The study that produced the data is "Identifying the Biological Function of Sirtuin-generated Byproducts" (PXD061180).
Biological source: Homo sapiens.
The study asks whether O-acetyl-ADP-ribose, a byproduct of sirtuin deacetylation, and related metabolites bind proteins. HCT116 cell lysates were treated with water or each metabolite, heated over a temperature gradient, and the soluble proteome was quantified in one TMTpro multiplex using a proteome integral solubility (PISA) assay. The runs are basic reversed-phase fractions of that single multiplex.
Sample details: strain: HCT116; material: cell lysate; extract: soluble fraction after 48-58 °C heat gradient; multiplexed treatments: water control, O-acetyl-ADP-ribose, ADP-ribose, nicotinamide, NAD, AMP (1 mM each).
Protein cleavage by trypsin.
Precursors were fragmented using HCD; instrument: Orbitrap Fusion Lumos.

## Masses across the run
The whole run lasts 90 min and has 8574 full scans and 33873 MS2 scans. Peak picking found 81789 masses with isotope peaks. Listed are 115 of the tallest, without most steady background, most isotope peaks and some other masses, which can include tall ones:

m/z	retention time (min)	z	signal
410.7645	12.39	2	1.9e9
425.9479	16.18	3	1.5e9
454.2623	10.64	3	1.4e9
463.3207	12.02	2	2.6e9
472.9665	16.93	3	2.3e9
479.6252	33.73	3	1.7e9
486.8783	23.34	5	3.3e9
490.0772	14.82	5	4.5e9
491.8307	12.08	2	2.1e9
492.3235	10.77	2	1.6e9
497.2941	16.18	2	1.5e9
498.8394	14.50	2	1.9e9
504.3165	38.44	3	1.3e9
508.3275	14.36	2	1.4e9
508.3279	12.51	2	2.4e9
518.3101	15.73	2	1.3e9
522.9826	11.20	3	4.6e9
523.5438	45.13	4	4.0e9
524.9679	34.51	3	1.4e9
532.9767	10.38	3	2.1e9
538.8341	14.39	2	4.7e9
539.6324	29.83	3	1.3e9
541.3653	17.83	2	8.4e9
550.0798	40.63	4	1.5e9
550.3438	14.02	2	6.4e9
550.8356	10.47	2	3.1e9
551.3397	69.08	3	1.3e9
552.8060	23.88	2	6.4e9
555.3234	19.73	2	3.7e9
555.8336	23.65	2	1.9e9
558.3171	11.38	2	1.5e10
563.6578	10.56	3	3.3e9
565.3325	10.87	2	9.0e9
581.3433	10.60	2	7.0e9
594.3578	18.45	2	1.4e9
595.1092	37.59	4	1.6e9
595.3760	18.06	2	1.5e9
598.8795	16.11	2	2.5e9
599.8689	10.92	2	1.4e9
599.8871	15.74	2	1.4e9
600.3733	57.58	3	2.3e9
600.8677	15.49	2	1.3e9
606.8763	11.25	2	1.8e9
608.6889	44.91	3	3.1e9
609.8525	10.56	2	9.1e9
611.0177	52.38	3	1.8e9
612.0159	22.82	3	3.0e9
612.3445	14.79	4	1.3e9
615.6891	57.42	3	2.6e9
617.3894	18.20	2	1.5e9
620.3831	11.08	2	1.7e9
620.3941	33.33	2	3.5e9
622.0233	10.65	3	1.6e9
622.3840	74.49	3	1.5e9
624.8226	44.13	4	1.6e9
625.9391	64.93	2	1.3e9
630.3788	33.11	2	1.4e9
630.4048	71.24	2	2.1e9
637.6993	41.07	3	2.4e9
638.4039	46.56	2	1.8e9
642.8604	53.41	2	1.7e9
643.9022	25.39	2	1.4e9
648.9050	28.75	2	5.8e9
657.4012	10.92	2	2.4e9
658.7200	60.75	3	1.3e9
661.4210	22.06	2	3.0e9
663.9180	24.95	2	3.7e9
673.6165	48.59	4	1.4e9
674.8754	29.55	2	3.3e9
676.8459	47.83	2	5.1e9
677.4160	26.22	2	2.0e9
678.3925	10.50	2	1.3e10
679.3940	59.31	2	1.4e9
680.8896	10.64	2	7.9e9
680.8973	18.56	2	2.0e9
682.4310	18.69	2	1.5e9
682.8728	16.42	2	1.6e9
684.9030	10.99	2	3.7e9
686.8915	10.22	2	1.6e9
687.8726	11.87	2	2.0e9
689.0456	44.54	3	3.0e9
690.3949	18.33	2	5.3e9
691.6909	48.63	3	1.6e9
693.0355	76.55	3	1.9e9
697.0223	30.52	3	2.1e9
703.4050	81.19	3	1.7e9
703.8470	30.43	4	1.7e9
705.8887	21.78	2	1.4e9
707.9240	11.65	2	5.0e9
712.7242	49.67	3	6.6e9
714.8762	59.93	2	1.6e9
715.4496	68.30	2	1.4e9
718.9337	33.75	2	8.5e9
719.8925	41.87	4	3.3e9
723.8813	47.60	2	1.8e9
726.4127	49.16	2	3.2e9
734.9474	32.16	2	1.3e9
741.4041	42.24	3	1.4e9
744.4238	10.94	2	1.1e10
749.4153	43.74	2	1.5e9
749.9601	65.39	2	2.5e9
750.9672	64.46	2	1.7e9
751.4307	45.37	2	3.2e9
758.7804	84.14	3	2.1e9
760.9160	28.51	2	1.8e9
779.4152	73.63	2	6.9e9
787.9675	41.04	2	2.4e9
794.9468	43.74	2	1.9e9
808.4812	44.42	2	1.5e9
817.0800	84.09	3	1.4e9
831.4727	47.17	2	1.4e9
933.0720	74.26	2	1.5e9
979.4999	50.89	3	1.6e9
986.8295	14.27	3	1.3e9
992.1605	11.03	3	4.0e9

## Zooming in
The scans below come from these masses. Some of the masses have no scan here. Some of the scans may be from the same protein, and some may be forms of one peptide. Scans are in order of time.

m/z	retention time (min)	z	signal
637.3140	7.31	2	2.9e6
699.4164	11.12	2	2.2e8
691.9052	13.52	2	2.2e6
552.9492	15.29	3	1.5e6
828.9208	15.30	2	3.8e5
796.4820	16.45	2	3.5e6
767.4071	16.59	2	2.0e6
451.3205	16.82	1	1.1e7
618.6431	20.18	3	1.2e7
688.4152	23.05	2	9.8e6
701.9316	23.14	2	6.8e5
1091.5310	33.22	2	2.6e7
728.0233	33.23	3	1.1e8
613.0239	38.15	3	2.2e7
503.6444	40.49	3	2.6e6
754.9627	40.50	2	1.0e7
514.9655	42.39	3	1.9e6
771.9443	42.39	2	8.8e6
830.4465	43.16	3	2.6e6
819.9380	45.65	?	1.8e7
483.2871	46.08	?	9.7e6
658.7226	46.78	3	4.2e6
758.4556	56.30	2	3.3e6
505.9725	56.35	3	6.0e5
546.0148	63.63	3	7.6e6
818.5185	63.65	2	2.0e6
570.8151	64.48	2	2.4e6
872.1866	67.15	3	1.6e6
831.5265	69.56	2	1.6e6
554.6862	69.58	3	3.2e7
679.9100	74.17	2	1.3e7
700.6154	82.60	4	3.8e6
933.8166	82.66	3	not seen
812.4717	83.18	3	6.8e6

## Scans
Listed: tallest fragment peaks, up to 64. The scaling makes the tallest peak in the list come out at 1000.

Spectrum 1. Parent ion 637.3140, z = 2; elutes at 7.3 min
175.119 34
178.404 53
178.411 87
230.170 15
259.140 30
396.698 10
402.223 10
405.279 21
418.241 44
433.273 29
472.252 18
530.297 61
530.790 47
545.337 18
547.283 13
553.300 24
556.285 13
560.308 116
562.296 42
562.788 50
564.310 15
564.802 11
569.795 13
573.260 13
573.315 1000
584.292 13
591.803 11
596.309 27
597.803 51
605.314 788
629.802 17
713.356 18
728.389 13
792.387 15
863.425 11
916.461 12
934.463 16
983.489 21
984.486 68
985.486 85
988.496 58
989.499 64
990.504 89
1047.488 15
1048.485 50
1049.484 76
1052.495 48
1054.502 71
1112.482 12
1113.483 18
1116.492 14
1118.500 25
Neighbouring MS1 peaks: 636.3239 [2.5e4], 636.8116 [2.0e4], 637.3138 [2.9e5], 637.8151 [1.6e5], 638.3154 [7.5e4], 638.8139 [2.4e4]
Candidates, best first:
1. (tmtpro)-QM(ox)M(ox)EAATR, 0.90
Protein: U4/U6 small nuclear ribonucleoprotein Prp3 (PRPF3, O43395)
Peak labels: 175.119 (y1) | 418.241 (y4) | 547.283 (y5) | 433.273 (b1) | 259.140 (y2-NH3) | 562.296 (b2-H2O) | 792.387 (b4-CH4SO) | 863.425 (b5-CH4SO) | 934.463 (b6-CH4SO) | 405.279 (a1) | 605.314 (parent-CH4SO++)

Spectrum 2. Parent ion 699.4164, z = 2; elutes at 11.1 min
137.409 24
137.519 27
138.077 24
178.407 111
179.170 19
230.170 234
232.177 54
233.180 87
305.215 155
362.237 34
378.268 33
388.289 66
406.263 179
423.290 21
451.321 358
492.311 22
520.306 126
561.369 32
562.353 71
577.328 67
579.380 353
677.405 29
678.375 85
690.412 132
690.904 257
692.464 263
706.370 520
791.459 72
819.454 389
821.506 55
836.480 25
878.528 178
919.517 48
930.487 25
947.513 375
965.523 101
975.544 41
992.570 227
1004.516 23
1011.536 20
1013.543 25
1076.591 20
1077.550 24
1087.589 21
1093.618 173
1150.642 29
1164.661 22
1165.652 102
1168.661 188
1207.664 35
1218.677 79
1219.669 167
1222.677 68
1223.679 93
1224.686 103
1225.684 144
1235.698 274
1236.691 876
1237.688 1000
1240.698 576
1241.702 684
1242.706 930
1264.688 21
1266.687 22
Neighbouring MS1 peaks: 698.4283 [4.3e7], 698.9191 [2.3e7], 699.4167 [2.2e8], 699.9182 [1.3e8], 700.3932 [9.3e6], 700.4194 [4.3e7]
Candidates, best first:
1. (tmtpro)-TNGEIQK(tmtpro), 0.99
Protein: Na(+)/H(+) exchange regulatory cofactor NHE-RF1 (NHERF1, O14745)
Peak labels: 451.321 (y1) | 579.380 (y2) | 692.464 (y3) | 821.506 (y4) | 878.528 (y5) | 992.570 (y6) | 406.263 (b1) | 520.306 (b2) | 577.328 (b3) | 706.370 (b4) | 819.454 (b5) | 947.513 (b6) | 561.369 (y2-H2O) | 562.353 (y2-NH3) | 975.544 (y6-NH3) | 930.487 (b6-NH3) | 378.268 (a1) | 492.311 (a2) | 678.375 (a4) | 791.459 (a5) | 919.517 (a6) | 690.412 (parent-H2O++) | 690.904 (parent-NH3++) | 305.215 (whole tag)

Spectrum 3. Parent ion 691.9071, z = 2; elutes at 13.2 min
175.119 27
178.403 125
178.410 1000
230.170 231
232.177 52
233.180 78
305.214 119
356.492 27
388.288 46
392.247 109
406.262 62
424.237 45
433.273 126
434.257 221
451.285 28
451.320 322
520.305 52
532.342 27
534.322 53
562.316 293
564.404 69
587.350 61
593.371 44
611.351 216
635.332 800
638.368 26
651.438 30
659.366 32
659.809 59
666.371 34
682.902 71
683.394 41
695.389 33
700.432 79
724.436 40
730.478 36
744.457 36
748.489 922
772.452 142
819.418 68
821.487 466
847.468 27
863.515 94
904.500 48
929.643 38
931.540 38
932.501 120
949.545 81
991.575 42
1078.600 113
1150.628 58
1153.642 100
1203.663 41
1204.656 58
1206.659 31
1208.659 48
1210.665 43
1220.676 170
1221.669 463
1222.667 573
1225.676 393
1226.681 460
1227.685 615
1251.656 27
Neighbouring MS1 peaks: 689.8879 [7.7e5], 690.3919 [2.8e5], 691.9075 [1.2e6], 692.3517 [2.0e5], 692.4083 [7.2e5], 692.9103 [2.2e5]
Candidates, best first:
1. (tmtpro)-SQDPSLK(tmtpro), 0.90
Protein: Apoptosis-stimulating of p53 protein 2 (TP53BP2, Q13625)
Peak labels: 451.320 (y1) | 564.404 (y2) | 651.438 (y3) | 748.489 (y4) | 863.515 (y5) | 991.575 (y6) | 392.247 (b1) | 520.305 (b2) | 635.332 (b3) | 819.418 (b5) | 932.501 (b6) | 730.478 (y4-H2O) | 904.500 (a6) | 682.902 (parent-H2O++) | 683.394 (parent-NH3++) | 305.214 (whole tag)

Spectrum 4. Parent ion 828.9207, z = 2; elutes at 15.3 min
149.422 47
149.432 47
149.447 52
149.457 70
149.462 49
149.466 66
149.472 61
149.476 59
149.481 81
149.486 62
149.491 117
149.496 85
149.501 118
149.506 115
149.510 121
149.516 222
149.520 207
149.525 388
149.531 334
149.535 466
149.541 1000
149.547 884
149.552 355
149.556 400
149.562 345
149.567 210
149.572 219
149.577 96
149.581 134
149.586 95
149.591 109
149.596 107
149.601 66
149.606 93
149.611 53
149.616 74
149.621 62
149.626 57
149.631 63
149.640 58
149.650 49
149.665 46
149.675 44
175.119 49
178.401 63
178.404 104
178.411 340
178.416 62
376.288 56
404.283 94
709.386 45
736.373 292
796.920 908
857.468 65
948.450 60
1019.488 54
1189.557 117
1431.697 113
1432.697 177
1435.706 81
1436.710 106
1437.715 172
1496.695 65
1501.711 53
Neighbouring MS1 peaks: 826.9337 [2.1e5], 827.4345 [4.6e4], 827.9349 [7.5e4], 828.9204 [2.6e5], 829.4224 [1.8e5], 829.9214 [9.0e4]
Candidates, best first:
1. (tmtpro)-VSM(ox)APDGNGGLYR, 0.90
Protein: UDP-N-acetylhexosamine pyrophosphorylase (UAP1, Q16222)
Peak labels: 175.119 (y1) | 736.373 (y7) | 948.450 (y9) | 1019.488 (y10) | 404.283 (b1) | 709.386 (b4) | 857.468 (b6-CH4SO) | 1189.557 (b10-NH3) | 376.288 (a1) | 796.920 (parent-CH4SO++)

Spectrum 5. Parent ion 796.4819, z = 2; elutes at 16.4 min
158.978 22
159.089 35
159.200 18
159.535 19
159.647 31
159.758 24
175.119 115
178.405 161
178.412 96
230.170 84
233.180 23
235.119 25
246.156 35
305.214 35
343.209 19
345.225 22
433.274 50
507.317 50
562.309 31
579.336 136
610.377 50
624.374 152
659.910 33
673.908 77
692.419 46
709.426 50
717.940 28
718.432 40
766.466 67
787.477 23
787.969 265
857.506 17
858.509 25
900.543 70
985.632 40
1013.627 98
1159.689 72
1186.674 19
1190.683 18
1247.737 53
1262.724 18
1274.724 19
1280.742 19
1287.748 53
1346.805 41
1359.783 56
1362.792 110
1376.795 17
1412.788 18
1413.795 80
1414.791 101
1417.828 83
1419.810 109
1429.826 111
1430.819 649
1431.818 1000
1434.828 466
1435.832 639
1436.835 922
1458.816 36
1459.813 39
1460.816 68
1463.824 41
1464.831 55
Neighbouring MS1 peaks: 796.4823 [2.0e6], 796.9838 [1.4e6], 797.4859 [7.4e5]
Candidates, best first: unidentified

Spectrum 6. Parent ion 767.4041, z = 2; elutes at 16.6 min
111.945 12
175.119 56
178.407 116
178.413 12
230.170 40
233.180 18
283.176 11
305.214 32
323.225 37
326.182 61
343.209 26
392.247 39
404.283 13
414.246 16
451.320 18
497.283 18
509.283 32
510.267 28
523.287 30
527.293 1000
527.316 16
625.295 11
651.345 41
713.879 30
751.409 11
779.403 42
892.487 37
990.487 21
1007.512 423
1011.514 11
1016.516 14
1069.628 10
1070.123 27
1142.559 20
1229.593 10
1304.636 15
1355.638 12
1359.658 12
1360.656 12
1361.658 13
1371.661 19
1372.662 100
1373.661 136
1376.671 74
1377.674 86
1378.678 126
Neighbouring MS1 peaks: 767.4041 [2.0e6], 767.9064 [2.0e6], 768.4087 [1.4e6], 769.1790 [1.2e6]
Candidates, best first:
1. (tmtpro)-SMQQLDPSPAR, 0.99
Protein: Kinetochore-associated protein DSN1 homolog (DSN1, Q9H410)
Peak labels: 175.119 (y1) | 343.209 (y3) | 527.293 (y5) | 1011.514 (y9) | 1142.559 (y10) | 392.247 (b1) | 523.287 (b2) | 651.345 (b3) | 779.403 (b4) | 892.487 (b5) | 1007.512 (b6) | 326.182 (y3-NH3) | 509.283 (y5-H2O) | 510.267 (y5-NH3) | 625.295 (y6-NH3) | 990.487 (b6-NH3) | 751.409 (a4) | 305.214 (whole tag)

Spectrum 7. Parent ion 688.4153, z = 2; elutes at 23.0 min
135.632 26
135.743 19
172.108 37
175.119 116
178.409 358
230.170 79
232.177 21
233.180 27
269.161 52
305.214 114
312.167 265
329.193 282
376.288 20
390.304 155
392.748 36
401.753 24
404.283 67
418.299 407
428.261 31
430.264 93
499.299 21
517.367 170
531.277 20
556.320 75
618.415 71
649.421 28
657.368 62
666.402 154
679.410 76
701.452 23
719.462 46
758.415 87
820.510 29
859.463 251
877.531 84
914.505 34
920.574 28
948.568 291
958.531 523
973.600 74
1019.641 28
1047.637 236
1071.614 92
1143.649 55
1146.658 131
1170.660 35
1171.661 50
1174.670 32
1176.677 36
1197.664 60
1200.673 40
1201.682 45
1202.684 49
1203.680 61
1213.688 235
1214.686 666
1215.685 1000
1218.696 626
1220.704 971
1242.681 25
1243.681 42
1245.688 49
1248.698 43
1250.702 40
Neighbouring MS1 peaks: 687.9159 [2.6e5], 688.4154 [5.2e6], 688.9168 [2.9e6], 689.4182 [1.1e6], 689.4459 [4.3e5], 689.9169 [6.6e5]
Candidates, best first:
1. (tmtpro)-IVTTTGAVPGR, 0.99
Protein: Receptor-type tyrosine-protein phosphatase F (PTPRF, P10586)
Peak labels: 175.119 (y1) | 329.193 (y3) | 428.261 (y4) | 499.299 (y5) | 556.320 (y6) | 657.368 (y7) | 758.415 (y8) | 859.463 (y9) | 958.531 (y10) | 418.299 (b1) | 517.367 (b2) | 618.415 (b3) | 719.462 (b4) | 820.510 (b5) | 877.531 (b6) | 948.568 (b7) | 1047.637 (b8) | 312.167 (y3-NH3) | 701.452 (b4-H2O) | 390.304 (a1) | 920.574 (a7) | 1019.641 (a8) | 679.410 (parent-H2O++) | 305.214 (whole tag)

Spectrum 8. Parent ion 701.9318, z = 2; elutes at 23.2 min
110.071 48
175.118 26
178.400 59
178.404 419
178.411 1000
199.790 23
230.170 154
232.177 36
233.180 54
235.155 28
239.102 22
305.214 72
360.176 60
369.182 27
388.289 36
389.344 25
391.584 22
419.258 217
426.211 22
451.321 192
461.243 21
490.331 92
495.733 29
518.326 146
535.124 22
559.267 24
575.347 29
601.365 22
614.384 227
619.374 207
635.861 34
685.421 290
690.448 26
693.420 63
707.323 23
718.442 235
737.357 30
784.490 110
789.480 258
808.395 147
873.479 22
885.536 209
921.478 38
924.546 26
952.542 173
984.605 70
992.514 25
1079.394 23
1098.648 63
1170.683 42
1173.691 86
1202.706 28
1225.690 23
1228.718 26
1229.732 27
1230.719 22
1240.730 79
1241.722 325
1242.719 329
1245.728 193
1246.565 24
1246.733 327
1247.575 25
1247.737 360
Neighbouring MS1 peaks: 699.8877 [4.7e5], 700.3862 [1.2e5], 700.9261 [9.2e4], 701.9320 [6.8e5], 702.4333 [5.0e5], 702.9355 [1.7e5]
Candidates, best first:
1. (tmtpro)-NVTVAYK(tmtpro), 0.99
Protein: Testis-expressed protein 264 (TEX264, Q9Y6I9)
Peak labels: 451.321 (y1) | 614.384 (y2) | 685.421 (y3) | 784.490 (y4) | 885.536 (y5) | 984.605 (y6) | 419.258 (b1) | 518.326 (b2) | 619.374 (b3) | 718.442 (b4) | 789.480 (b5) | 952.542 (b6) | 601.365 (b3-H2O) | 490.331 (a2) | 690.448 (a4) | 924.546 (a6) | 693.420 (parent-NH3++) | 305.214 (whole tag)

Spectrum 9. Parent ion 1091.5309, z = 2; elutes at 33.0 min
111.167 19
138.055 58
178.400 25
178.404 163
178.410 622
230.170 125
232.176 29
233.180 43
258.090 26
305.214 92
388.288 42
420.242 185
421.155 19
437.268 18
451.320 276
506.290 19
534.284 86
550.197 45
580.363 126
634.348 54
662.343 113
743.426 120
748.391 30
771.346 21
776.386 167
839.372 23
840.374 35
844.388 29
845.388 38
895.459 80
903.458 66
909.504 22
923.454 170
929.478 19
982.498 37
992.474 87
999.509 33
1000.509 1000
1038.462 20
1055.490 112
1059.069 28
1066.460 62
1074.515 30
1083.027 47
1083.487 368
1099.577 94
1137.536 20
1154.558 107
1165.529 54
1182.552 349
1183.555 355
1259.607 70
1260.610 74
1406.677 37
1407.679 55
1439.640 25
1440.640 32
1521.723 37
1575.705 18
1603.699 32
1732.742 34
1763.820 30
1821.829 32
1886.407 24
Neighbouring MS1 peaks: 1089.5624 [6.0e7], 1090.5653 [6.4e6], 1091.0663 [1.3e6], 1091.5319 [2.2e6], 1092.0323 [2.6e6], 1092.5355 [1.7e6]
Candidates, best first:
1. (tmtpro)-DNQNFC(cam)VPC(cam)YEK(tmtpro), 0.99
Protein: Four and a half LIM domains protein 2 (FHL2, Q14192)
Peak labels: 451.320 (y1) | 580.363 (y2) | 743.426 (y3) | 903.458 (y4) | 1000.509 (y5) | 1099.577 (y6) | 1259.607 (y7) | 1406.677 (y8) | 420.242 (b1) | 534.284 (b2) | 662.343 (b3) | 776.386 (b4) | 923.454 (b5) | 1083.487 (b6) | 1182.552 (b7) | 1439.640 (b9) | 982.498 (y5-H2O) | 1066.460 (b6-NH3) | 1165.529 (b7-NH3) | 506.290 (a2) | 634.348 (a3) | 748.391 (a4) | 895.459 (a5) | 1055.490 (a6) | 1154.558 (a7) | 1083.027 (parent-NH3++) | 258.090 (internal PC(cam)) | 421.155 (internal PC(cam)Y) | 550.197 (internal PC(cam)YE) | 305.214 (whole tag) | 1183.555 (b7 isotope) | 1260.610 (y7 isotope) | 1407.679 (y8 isotope) | 1440.640 (b9 isotope)

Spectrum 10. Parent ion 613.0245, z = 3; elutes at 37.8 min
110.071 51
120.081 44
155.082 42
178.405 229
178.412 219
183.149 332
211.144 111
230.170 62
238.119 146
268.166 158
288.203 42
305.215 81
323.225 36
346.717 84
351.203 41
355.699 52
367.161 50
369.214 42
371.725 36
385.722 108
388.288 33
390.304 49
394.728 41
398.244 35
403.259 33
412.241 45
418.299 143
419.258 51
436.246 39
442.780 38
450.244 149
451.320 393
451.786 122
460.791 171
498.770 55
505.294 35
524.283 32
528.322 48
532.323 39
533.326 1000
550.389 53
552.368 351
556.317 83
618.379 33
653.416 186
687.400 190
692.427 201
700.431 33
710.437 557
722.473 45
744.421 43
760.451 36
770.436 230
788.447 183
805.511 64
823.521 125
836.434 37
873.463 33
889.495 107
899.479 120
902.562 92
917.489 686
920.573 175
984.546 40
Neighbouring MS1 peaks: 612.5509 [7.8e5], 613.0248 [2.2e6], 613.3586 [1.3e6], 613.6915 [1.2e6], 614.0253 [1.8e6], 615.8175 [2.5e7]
Candidates, best first:
1. (tmtpro)-LDPGTEPLGTTK(tmtpro), 0.99
Protein: Testis-expressed protein 264 (TEX264, Q9Y6I9)
Peak labels: 451.320 (y1) | 552.368 (y2) | 653.416 (y3) | 710.437 (y4) | 823.521 (y5) | 920.573 (y6) | 460.791 (y6++) | 418.299 (b1) | 533.326 (b2) | 687.400 (b4) | 788.447 (b5) | 917.489 (b6) | 692.427 (y4-H2O) | 346.717 (y4-H2O++) | 805.511 (y5-H2O) | 403.259 (y5-H2O++) | 902.562 (y6-H2O) | 451.786 (y6-H2O++) | 770.436 (b5-H2O) | 899.479 (b6-H2O) | 390.304 (a1) | 760.451 (a5) | 889.495 (a6) | 155.082 (internal PG) | 183.149 (internal PL-CO) | 211.144 (internal PL) | 268.166 (internal PLG) | 369.214 (internal PLGT) | 305.215 (whole tag)

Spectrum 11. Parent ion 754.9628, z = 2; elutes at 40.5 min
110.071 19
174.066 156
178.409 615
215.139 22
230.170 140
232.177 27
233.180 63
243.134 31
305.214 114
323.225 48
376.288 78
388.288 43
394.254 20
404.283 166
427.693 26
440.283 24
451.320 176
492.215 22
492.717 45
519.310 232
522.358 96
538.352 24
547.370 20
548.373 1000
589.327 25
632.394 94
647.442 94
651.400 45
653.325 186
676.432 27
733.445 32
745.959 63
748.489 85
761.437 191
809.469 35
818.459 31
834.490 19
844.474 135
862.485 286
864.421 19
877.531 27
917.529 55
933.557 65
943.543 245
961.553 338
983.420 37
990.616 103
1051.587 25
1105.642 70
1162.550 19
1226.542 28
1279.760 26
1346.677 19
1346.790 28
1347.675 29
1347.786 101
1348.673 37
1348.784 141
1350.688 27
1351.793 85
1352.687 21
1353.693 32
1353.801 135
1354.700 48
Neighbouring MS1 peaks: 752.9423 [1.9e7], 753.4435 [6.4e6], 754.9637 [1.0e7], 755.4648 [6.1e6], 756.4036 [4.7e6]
Candidates, best first:
1. (tmtpro)-VDLETVPK(tmtpro), 0.99
Protein: MAP7 domain-containing protein 3 (MAP7D3, Q8IWC1)
Peak labels: 451.320 (y1) | 548.373 (y2) | 647.442 (y3) | 748.489 (y4) | 877.531 (y5) | 990.616 (y6) | 1105.642 (y7) | 404.283 (b1) | 519.310 (b2) | 632.394 (b3) | 761.437 (b4) | 862.485 (b5) | 961.553 (b6) | 844.474 (b5-H2O) | 943.543 (b6-H2O) | 376.288 (a1) | 733.445 (a4) | 834.490 (a5) | 933.557 (a6) | 745.959 (parent-H2O++) | 215.139 (internal LE-CO) | 243.134 (internal LE) | 305.214 (whole tag)

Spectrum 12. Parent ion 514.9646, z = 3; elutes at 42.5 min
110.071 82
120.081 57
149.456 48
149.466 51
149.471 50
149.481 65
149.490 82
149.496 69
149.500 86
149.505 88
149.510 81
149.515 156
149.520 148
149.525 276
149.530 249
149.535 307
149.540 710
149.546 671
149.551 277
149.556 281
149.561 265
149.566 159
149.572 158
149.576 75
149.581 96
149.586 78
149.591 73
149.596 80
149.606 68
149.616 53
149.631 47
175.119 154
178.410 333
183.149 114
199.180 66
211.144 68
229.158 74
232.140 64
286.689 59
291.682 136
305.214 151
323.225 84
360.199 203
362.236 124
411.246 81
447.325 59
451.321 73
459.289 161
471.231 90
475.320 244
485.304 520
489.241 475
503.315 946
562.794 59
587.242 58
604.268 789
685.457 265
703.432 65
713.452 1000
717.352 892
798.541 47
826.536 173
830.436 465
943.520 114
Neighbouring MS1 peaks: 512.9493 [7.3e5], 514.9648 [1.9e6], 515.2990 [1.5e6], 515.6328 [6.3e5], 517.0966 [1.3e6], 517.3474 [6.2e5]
Candidates, best first:
1. (tmtpro)-PTPLILDEQGR, 0.99
Protein: U4/U6 small nuclear ribonucleoprotein Prp3 (PRPF3, O43395)
Peak labels: 175.119 (y1) | 232.140 (y2) | 360.199 (y3) | 489.241 (y4) | 604.268 (y5) | 717.352 (y6) | 830.436 (y7) | 943.520 (y8) | 503.315 (b2) | 713.452 (b4) | 826.536 (b5) | 471.231 (y4-H2O) | 587.242 (y5-NH3) | 485.304 (b2-H2O) | 475.320 (a2) | 685.457 (a4) | 798.541 (a5) | 183.149 (internal PL-CO) | 211.144 (internal PL) | 305.214 (whole tag)

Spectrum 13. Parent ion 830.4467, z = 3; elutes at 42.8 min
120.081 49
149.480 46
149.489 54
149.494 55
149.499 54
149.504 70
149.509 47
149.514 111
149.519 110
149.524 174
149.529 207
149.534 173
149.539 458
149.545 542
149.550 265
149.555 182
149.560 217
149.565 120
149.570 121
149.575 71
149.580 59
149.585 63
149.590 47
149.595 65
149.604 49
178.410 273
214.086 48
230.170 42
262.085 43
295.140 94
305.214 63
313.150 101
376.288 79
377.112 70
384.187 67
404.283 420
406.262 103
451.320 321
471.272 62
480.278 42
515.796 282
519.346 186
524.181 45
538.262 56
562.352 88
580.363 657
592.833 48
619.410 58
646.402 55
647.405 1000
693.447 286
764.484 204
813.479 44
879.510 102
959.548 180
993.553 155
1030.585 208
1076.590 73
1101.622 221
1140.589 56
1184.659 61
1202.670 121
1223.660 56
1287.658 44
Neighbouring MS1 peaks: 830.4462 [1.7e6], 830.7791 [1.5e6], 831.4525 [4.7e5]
Candidates, best first:
1. (tmtpro)-TIQPSQAATFM(ox)NDAIEK(tmtpro), 0.99
Protein: U4/U6 small nuclear ribonucleoprotein Prp3 (PRPF3, O43395)
Peak labels: 451.320 (y1) | 580.363 (y2) | 693.447 (y3) | 764.484 (y4) | 879.510 (y5) | 993.553 (y6) | 1140.589 (y7) | 1287.658 (y8) | 406.262 (b1) | 519.346 (b2) | 647.405 (b3) | 959.548 (b6) | 1030.585 (b7) | 1101.622 (b8) | 1202.670 (b9) | 562.352 (y2-H2O) | 1076.590 (y7-CH4SO) | 1223.660 (y8-CH4SO) | 813.479 (b5-H2O) | 1184.659 (b9-H2O) | 619.410 (a3) | 262.085 (internal M(ox)N) | 295.140 (internal QPS-H2O) | 313.150 (internal QPS) | 377.112 (internal M(ox)ND) | 384.187 (internal PSQA) | 524.181 (internal FM(ox)ND) | 120.081 (immonium F) | 305.214 (whole tag)

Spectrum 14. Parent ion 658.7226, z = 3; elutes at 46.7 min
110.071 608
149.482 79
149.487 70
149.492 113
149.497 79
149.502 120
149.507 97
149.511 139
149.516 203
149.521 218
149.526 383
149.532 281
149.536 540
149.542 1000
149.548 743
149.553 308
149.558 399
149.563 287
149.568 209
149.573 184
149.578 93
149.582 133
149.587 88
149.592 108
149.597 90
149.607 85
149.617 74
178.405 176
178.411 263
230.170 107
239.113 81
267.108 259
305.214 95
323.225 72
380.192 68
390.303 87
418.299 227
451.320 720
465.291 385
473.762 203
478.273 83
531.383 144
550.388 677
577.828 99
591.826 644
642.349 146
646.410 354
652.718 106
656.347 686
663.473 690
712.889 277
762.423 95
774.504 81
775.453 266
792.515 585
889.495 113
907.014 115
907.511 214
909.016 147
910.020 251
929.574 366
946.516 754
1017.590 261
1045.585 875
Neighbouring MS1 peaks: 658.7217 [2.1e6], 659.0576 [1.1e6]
Candidates, best first:
1. (tmtpro)-IIDENGVHELVK(tmtpro), 0.99
Protein: UDP-N-acetylhexosamine pyrophosphorylase (UAP1, Q16222)
Peak labels: 451.320 (y1) | 550.388 (y2) | 663.473 (y3) | 792.515 (y4) | 929.574 (y5) | 465.291 (y5++) | 418.299 (b1) | 531.383 (b2) | 646.410 (b3) | 775.453 (b4) | 889.495 (b5) | 946.516 (b6) | 1045.585 (b7) | 591.826 (b8++) | 656.347 (b9++) | 712.889 (b10++) | 762.423 (b11++) | 774.504 (y4-H2O) | 390.303 (a1) | 1017.590 (a7) | 652.718 (parent-H2O+++) | 239.113 (internal HE-CO) | 267.108 (internal HE) | 380.192 (internal HEL) | 110.071 (immonium H) | 305.214 (whole tag)

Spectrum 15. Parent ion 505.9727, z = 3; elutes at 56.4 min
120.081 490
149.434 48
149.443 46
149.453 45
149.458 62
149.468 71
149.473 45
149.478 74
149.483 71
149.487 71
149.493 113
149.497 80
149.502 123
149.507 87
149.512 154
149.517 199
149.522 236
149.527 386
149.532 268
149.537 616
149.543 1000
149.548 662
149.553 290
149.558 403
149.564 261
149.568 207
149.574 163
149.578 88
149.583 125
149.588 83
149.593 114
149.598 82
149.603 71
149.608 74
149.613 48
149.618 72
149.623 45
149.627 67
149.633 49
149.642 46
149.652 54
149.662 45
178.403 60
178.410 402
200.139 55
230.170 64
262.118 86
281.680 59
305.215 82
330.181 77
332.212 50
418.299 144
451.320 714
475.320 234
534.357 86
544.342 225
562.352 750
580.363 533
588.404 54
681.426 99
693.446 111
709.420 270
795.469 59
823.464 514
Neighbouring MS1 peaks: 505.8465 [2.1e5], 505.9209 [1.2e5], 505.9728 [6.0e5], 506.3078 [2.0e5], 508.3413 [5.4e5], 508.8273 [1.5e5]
Candidates, best first:
1. (tmtpro)-LGSFNLEK(tmtpro), 0.99
Protein: DNA repair protein XRCC4 (XRCC4, Q13426)
Peak labels: 451.320 (y1) | 580.363 (y2) | 693.446 (y3) | 418.299 (b1) | 475.320 (b2) | 562.352 (b3) | 709.420 (b4) | 823.464 (b5) | 281.680 (y2-H2O++) | 544.342 (b3-H2O) | 534.357 (a3) | 681.426 (a4) | 795.469 (a5) | 120.081 (immonium F) | 305.215 (whole tag)

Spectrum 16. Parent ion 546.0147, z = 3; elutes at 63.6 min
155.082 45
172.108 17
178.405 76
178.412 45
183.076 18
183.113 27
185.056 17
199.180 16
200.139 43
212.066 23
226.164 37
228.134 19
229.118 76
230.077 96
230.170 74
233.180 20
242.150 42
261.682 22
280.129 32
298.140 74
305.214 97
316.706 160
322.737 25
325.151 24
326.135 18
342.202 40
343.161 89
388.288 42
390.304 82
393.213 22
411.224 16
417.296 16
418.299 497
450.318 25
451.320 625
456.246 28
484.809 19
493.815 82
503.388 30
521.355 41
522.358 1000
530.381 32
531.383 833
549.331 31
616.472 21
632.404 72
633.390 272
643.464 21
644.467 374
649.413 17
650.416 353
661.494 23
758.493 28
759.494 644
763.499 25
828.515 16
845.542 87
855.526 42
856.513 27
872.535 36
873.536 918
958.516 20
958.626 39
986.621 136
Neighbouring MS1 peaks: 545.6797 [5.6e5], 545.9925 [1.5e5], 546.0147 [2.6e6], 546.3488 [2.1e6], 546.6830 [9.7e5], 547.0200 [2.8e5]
Candidates, best first:
1. (tmtpro)-IILDNLQAK(tmtpro), 0.99
Protein: von Willebrand factor A domain-containing protein 8 (VWA8, A3KMH1)
Peak labels: 451.320 (y1) | 226.164 (y1++) | 522.358 (y2) | 261.682 (y2++) | 650.416 (y3) | 763.499 (y4) | 418.299 (b1) | 531.383 (b2) | 644.467 (b3) | 759.494 (b4) | 873.536 (b5) | 986.621 (b6) | 632.404 (y3-H2O) | 633.390 (y3-NH3) | 855.526 (b5-H2O) | 856.513 (b5-NH3) | 390.304 (a1) | 503.388 (a2) | 616.472 (a3) | 845.542 (a5) | 958.626 (a6) | 200.139 (internal NL-CO) | 228.134 (internal NL) | 229.118 (internal LD) | 230.077 (internal DN) | 242.150 (internal LQ) | 342.202 (internal ILD) | 343.161 (internal LDN) | 456.246 (internal ILDN) | 305.214 (whole tag)

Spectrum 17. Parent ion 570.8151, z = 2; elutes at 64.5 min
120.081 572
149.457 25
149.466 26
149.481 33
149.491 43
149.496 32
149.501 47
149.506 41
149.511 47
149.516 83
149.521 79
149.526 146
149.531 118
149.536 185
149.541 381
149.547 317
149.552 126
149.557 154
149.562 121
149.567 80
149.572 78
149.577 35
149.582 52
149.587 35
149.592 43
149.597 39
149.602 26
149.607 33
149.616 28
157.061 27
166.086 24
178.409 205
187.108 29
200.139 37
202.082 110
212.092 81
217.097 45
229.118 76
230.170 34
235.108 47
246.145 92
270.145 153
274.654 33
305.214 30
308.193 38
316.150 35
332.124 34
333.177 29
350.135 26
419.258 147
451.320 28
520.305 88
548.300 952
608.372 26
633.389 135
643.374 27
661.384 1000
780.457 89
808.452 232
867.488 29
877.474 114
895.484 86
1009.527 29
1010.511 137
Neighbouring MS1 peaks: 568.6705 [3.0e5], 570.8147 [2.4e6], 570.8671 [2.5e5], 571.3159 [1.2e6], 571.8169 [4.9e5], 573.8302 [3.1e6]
Candidates, best first:
1. (tmtpro)-NELFSNL, 0.99
Protein: Na(+)/H(+) exchange regulatory cofactor NHE-RF1 (NHERF1, O14745)
Peak labels: 246.145 (y2) | 333.177 (y3) | 419.258 (b1) | 548.300 (b2) | 661.384 (b3) | 808.452 (b4) | 895.484 (b5) | 1009.527 (b6) | 229.118 (y2-NH3) | 316.150 (y3-NH3) | 643.374 (b3-H2O) | 877.474 (b5-H2O) | 520.305 (a2) | 633.389 (a3) | 780.457 (a4) | 867.488 (a5) | 202.082 (internal SN) | 217.097 (internal FS-H2O) | 235.108 (internal FS) | 120.081 (immonium F) | 305.214 (whole tag)

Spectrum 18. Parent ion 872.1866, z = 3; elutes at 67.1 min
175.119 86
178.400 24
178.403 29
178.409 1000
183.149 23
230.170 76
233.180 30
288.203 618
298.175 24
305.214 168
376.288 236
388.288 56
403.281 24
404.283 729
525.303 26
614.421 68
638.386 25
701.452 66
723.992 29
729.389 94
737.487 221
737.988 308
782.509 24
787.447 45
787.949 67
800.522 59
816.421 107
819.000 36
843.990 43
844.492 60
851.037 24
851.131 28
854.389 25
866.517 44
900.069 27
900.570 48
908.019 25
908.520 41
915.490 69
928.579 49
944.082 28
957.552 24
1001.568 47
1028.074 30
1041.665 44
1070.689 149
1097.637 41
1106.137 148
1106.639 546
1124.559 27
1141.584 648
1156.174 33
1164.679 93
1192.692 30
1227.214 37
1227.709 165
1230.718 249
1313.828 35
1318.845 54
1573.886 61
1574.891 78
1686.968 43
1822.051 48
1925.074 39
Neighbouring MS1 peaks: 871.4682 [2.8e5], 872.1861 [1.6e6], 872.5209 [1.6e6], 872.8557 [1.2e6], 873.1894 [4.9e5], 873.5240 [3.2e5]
Candidates, best first:
1. (tmtpro)-VPLSVQLK(tmtpro)PEVSPTQDIR, 0.99
Protein: RanBP-type and C3HC4-type zinc finger-containing protein 1 (RBCK1, Q9BYM8)
Peak labels: 175.119 (y1) | 288.203 (y2) | 729.389 (y6) | 816.421 (y7) | 915.490 (y8) | 1141.584 (y10) | 1573.886 (y11) | 787.447 (y11++) | 1686.968 (y12) | 843.990 (y12++) | 908.019 (y13++) | 957.552 (y14++) | 1106.137 (y17++) | 404.283 (b1) | 614.421 (b3) | 701.452 (b4) | 800.522 (b5) | 928.579 (b6) | 1041.665 (b7) | 737.487 (b8++) | 900.069 (b11++) | 1124.559 (y10-NH3) | 782.509 (b5-H2O) | 376.288 (a1) | 866.517 (parent-NH3+++) | 298.175 (internal PLS) | 525.303 (internal PLSVQ) | 638.386 (internal PLSVQL) | 305.214 (whole tag) | 737.988 (b8++ isotope) | 787.949 (y11++ isotope) | 844.492 (y12++ isotope) | 900.570 (b11++ isotope) | 908.520 (y13++ isotope) | 1574.891 (y11 isotope)

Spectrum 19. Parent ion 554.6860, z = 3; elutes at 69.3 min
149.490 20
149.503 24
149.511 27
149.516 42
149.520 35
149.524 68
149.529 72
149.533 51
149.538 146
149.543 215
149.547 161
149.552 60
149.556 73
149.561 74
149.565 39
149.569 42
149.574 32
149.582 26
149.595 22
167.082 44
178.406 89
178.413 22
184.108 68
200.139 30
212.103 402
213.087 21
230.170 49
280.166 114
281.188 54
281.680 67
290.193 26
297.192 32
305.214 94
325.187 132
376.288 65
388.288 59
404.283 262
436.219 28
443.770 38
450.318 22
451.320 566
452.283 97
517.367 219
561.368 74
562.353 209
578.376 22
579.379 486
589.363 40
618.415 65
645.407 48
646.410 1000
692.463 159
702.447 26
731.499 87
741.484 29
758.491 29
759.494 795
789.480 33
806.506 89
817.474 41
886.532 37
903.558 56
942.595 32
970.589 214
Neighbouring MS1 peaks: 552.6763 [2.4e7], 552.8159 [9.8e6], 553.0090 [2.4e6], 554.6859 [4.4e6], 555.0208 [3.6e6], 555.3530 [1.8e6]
Candidates, best first:
1. (tmtpro)-VIELPNIQK(tmtpro), 0.99
Protein: Ubiquitin carboxyl-terminal hydrolase 11 (USP11, P51784)
Peak labels: 451.320 (y1) | 579.379 (y2) | 290.193 (y2++) | 692.463 (y3) | 806.506 (y4) | 903.558 (y5) | 452.283 (y5++) | 404.283 (b1) | 517.367 (b2) | 646.410 (b3) | 759.494 (b4) | 970.589 (b6) | 561.368 (y2-H2O) | 562.353 (y2-NH3) | 281.680 (y2-NH3++) | 789.480 (y4-NH3) | 886.532 (y5-NH3) | 443.770 (y5-NH3++) | 741.484 (b4-H2O) | 376.288 (a1) | 618.415 (a3) | 731.499 (a4) | 942.595 (a6) | 184.108 (internal PN-CO) | 212.103 (internal PN) | 325.187 (internal LPN) | 305.214 (whole tag)

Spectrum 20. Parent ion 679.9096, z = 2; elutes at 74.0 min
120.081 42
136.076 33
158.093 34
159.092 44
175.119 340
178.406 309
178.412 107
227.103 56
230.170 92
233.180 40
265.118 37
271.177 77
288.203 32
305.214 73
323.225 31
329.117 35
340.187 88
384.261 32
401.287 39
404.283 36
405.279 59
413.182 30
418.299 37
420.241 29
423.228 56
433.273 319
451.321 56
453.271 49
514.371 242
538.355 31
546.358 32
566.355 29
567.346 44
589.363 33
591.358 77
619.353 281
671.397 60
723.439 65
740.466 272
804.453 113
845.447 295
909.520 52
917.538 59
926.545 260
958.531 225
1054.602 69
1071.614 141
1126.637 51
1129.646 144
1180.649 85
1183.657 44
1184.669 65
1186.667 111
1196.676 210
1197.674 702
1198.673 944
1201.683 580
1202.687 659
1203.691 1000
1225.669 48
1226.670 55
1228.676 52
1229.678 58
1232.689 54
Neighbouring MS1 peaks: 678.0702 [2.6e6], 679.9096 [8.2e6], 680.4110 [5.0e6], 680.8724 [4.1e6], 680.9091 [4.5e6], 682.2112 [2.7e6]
Candidates, best first:
1. (tmtpro)-QWPELLLR, 0.99
Protein: Putative FERM domain-containing protein FRMD8P1 (FRMD8P1, Q9BZ68) (or a close relative)
Peak labels: 175.119 (y1) | 288.203 (y2) | 401.287 (y3) | 514.371 (y4) | 740.466 (y6) | 926.545 (y7) | 433.273 (b1) | 619.353 (b2) | 845.447 (b4) | 958.531 (b5) | 1071.614 (b6) | 158.093 (y1-NH3) | 271.177 (y2-NH3) | 384.261 (y3-NH3) | 723.439 (y6-NH3) | 909.520 (y7-NH3) | 405.279 (a1) | 591.358 (a2) | 671.397 (parent-NH3++) | 340.187 (internal PEL) | 413.182 (internal WPE) | 453.271 (internal PELL) | 566.355 (internal PELLL) | 159.092 (immonium W) | 305.214 (whole tag)

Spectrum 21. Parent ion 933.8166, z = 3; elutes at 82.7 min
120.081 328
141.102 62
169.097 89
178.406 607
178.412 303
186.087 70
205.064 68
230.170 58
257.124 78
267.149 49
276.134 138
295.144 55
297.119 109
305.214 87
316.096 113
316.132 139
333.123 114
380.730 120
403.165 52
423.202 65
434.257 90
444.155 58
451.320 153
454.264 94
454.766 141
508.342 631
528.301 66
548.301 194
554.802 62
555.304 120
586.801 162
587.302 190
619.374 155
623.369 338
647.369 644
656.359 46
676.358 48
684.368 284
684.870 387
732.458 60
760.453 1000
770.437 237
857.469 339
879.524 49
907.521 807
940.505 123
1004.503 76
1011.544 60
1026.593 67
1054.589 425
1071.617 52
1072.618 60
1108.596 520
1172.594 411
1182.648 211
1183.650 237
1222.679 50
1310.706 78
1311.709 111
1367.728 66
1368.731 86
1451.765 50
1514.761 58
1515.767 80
Candidates, best first:
1. (tmtpro)-ENVIFFQQGM(ox)LPAM(ox)SFDGK(tmtpro), 0.99
Protein: UDP-N-acetylhexosamine pyrophosphorylase (UAP1, Q16222)
Peak labels: 451.320 (y1) | 508.342 (y2) | 623.369 (y3) | 770.437 (y4) | 857.469 (y5) | 1004.503 (y6) | 1172.594 (y8) | 586.801 (y8++) | 434.257 (b1) | 548.301 (b2) | 647.369 (b3) | 760.453 (b4) | 907.521 (b5) | 1054.589 (b6) | 1182.648 (b7) | 1310.706 (b8) | 1367.728 (b9) | 1514.761 (b10) | 940.505 (y6-CH4SO) | 1011.544 (y7-CH4SO) | 1108.596 (y8-CH4SO) | 554.802 (y8-CH4SO++) | 619.374 (a3) | 732.458 (a4) | 879.524 (a5) | 1026.593 (a6) | 141.102 (internal PA-CO) | 169.097 (internal PA) | 186.087 (internal QG) | 205.064 (internal GM(ox)) | 257.124 (internal QQ) | 267.149 (internal FF-CO) | 276.134 (internal FQ) | 295.144 (internal FF) | 316.132 (internal PAM(ox)) | 333.123 (internal QGM(ox)) | 403.165 (internal PAM(ox)S) | 423.202 (internal FFQ) | 120.081 (immonium F) | 305.214 (whole tag) | 587.302 (y8++ isotope) | 1183.650 (b7 isotope) | 1311.709 (b8 isotope) | 1368.731 (b9 isotope) | 1515.767 (b10 isotope)

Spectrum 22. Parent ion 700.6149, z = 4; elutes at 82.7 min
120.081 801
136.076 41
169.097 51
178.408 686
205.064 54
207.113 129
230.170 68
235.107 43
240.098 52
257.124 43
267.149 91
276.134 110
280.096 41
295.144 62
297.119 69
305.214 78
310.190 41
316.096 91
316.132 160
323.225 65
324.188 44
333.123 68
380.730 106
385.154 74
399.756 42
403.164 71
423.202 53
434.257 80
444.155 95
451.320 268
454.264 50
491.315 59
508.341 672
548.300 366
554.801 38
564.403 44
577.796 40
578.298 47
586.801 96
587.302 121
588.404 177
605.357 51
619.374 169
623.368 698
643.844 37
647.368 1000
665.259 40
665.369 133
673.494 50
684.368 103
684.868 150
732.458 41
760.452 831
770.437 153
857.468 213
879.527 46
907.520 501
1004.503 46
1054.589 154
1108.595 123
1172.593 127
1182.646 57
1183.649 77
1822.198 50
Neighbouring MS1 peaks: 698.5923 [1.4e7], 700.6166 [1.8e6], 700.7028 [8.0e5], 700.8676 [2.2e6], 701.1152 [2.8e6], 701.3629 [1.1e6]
Same neutral mass as scan 21, in a different charge state and at about the same time. Recurring here: that scan's y1, y2, y3, y4, y5, y6, y8 and y8++.
Candidates, best first:
1. (tmtpro)-ENVIFFQQGM(ox)LPAM(ox)SFDGK(tmtpro), 0.99
Protein: UDP-N-acetylhexosamine pyrophosphorylase (UAP1, Q16222)
Peak labels: 451.320 (y1) | 508.341 (y2) | 623.368 (y3) | 770.437 (y4) | 857.468 (y5) | 1004.503 (y6) | 1172.593 (y8) | 586.801 (y8++) | 434.257 (b1) | 548.300 (b2) | 647.368 (b3) | 760.452 (b4) | 907.520 (b5) | 1054.589 (b6) | 1182.646 (b7) | 491.315 (y2-NH3) | 605.357 (y3-H2O) | 1108.595 (y8-CH4SO) | 554.801 (y8-CH4SO++) | 577.796 (y8-H2O++) | 619.374 (a3) | 732.458 (a4) | 879.527 (a5) | 169.097 (internal PA) | 205.064 (internal GM(ox)) | 207.113 (internal SF-CO) | 235.107 (internal SF) | 257.124 (internal QQ) | 267.149 (internal FF-CO) | 276.134 (internal FQ) | 295.144 (internal FF) | 316.132 (internal PAM(ox)) | 333.123 (internal QGM(ox)) | 403.164 (internal PAM(ox)S) | 423.202 (internal FFQ) | 665.259 (internal PAM(ox)SFD) | 120.081 (immonium F) | 305.214 (whole tag) | 578.298 (y8-H2O++ isotope) | 587.302 (y8++ isotope) | 1183.649 (b7 isotope)

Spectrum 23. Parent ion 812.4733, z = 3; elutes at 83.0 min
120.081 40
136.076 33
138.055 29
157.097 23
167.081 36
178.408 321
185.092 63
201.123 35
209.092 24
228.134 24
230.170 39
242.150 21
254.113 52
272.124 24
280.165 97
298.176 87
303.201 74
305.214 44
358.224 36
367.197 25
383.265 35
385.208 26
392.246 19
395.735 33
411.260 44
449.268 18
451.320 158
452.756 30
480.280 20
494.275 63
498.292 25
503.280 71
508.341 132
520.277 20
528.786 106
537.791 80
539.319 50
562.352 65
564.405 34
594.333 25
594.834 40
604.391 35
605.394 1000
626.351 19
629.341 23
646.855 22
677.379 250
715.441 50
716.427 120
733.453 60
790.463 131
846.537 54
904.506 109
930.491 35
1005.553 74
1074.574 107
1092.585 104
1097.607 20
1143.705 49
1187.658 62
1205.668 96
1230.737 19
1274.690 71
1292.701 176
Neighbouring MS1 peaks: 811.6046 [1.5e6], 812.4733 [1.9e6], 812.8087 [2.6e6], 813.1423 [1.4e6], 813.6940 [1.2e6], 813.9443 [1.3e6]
Candidates, best first:
1. (tmtpro)-SGLDLNTSLSPSLLQPGK(tmtpro), 0.99
Protein: DNA endonuclease RBBP8 (RBBP8, Q99708)
Peak labels: 451.320 (y1) | 508.341 (y2) | 605.394 (y3) | 303.201 (y3++) | 733.453 (y4) | 846.537 (y5) | 1143.705 (y8) | 1230.737 (y9) | 392.246 (b1) | 449.268 (b2) | 562.352 (b3) | 677.379 (b4) | 790.463 (b5) | 904.506 (b6) | 1005.553 (b7) | 1092.585 (b8) | 1205.668 (b9) | 1292.701 (b10) | 715.441 (y4-H2O) | 716.427 (y4-NH3) | 1074.574 (b8-H2O) | 1187.658 (b9-H2O) | 1274.690 (b10-H2O) | 157.097 (internal SP-CO) | 167.081 (internal SP-H2O) | 185.092 (internal SP) | 201.123 (internal SL) | 228.134 (internal LN) | 242.150 (internal LQ) | 254.113 (internal SPS-H2O) | 272.124 (internal SPS) | 280.165 (internal LSP-H2O) | 298.176 (internal LSP) | 385.208 (internal SLSP) | 411.260 (internal PSLL) | 539.319 (internal PSLLQ) | 305.214 (whole tag)

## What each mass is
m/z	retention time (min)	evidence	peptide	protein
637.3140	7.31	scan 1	(tmtpro)-QM(ox)M(ox)EAATR	PRPF3
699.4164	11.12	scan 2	(tmtpro)-TNGEIQK(tmtpro)	NHERF1
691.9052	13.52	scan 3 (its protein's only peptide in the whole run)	(tmtpro)-SQDPSLK(tmtpro)	TP53BP2 (rests on one peptide)
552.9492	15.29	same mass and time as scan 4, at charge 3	(tmtpro)-VSM(ox)APDGNGGLYR	UAP1
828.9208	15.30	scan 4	(tmtpro)-VSM(ox)APDGNGGLYR	UAP1
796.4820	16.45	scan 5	unknown	-
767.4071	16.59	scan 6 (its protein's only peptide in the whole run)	(tmtpro)-SMQQLDPSPAR	DSN1 (rests on one peptide)
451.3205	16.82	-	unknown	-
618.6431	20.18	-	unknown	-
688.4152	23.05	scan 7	(tmtpro)-IVTTTGAVPGR	PTPRF
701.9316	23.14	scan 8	(tmtpro)-NVTVAYK(tmtpro)	TEX264
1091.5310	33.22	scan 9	(tmtpro)-DNQNFC(cam)VPC(cam)YEK(tmtpro)	FHL2
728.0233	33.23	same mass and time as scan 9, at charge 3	(tmtpro)-DNQNFC(cam)VPC(cam)YEK(tmtpro)	FHL2
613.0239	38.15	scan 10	(tmtpro)-LDPGTEPLGTTK(tmtpro)	TEX264
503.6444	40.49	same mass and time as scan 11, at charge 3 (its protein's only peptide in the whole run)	(tmtpro)-VDLETVPK(tmtpro)	MAP7D3 (rests on one peptide)
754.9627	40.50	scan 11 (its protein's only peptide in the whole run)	(tmtpro)-VDLETVPK(tmtpro)	MAP7D3 (rests on one peptide)
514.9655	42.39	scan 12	(tmtpro)-PTPLILDEQGR	PRPF3
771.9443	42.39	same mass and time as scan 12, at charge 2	(tmtpro)-PTPLILDEQGR	PRPF3
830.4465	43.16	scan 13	(tmtpro)-TIQPSQAATFM(ox)NDAIEK(tmtpro)	PRPF3
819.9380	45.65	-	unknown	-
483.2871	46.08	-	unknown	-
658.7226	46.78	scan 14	(tmtpro)-IIDENGVHELVK(tmtpro)	UAP1
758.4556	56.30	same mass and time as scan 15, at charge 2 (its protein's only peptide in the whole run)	(tmtpro)-LGSFNLEK(tmtpro)	XRCC4 (rests on one peptide)
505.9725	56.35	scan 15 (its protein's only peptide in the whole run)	(tmtpro)-LGSFNLEK(tmtpro)	XRCC4 (rests on one peptide)
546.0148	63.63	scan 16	(tmtpro)-IILDNLQAK(tmtpro)	VWA8
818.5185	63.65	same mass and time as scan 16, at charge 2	(tmtpro)-IILDNLQAK(tmtpro)	VWA8
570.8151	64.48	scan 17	(tmtpro)-NELFSNL	NHERF1
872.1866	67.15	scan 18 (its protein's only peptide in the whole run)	(tmtpro)-VPLSVQLK(tmtpro)PEVSPTQDIR	RBCK1 (rests on one peptide)
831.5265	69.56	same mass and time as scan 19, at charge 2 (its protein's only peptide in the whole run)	(tmtpro)-VIELPNIQK(tmtpro)	USP11 (rests on one peptide)
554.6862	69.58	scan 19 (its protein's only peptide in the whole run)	(tmtpro)-VIELPNIQK(tmtpro)	USP11 (rests on one peptide)
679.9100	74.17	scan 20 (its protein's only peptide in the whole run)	(tmtpro)-QWPELLLR	FRMD8P1 (or a close relative) (rests on one peptide)
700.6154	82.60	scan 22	(tmtpro)-ENVIFFQQGM(ox)LPAM(ox)SFDGK(tmtpro)	UAP1
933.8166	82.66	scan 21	(tmtpro)-ENVIFFQQGM(ox)LPAM(ox)SFDGK(tmtpro)	UAP1
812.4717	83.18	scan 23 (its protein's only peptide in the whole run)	(tmtpro)-SGLDLNTSLSPSLLQPGK(tmtpro)	RBBP8 (rests on one peptide)

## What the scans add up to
- Scans 1, 12 and 13: 3 peptides of U4/U6 small nuclear ribonucleoprotein Prp3 (PRPF3, O43395). These scans cover residues 144-151, 186-202 and 253-263 of its 683 residues.
- Scans 2 and 17: 2 peptides of Na(+)/H(+) exchange regulatory cofactor NHE-RF1 (NHERF1, O14745). These scans cover residues 260-266 and 352-358 of its 358 residues.
- Scans 4, 14, 21 and 22: 3 peptides of UDP-N-acetylhexosamine pyrophosphorylase (UAP1, Q16222). These scans cover residues 189-207, 216-228 and 508-519 of its 522 residues.
- Scans 8 and 10: 2 peptides of Testis-expressed protein 264 (TEX264, Q9Y6I9). These scans cover residues 45-51 and 289-300 of its 313 residues.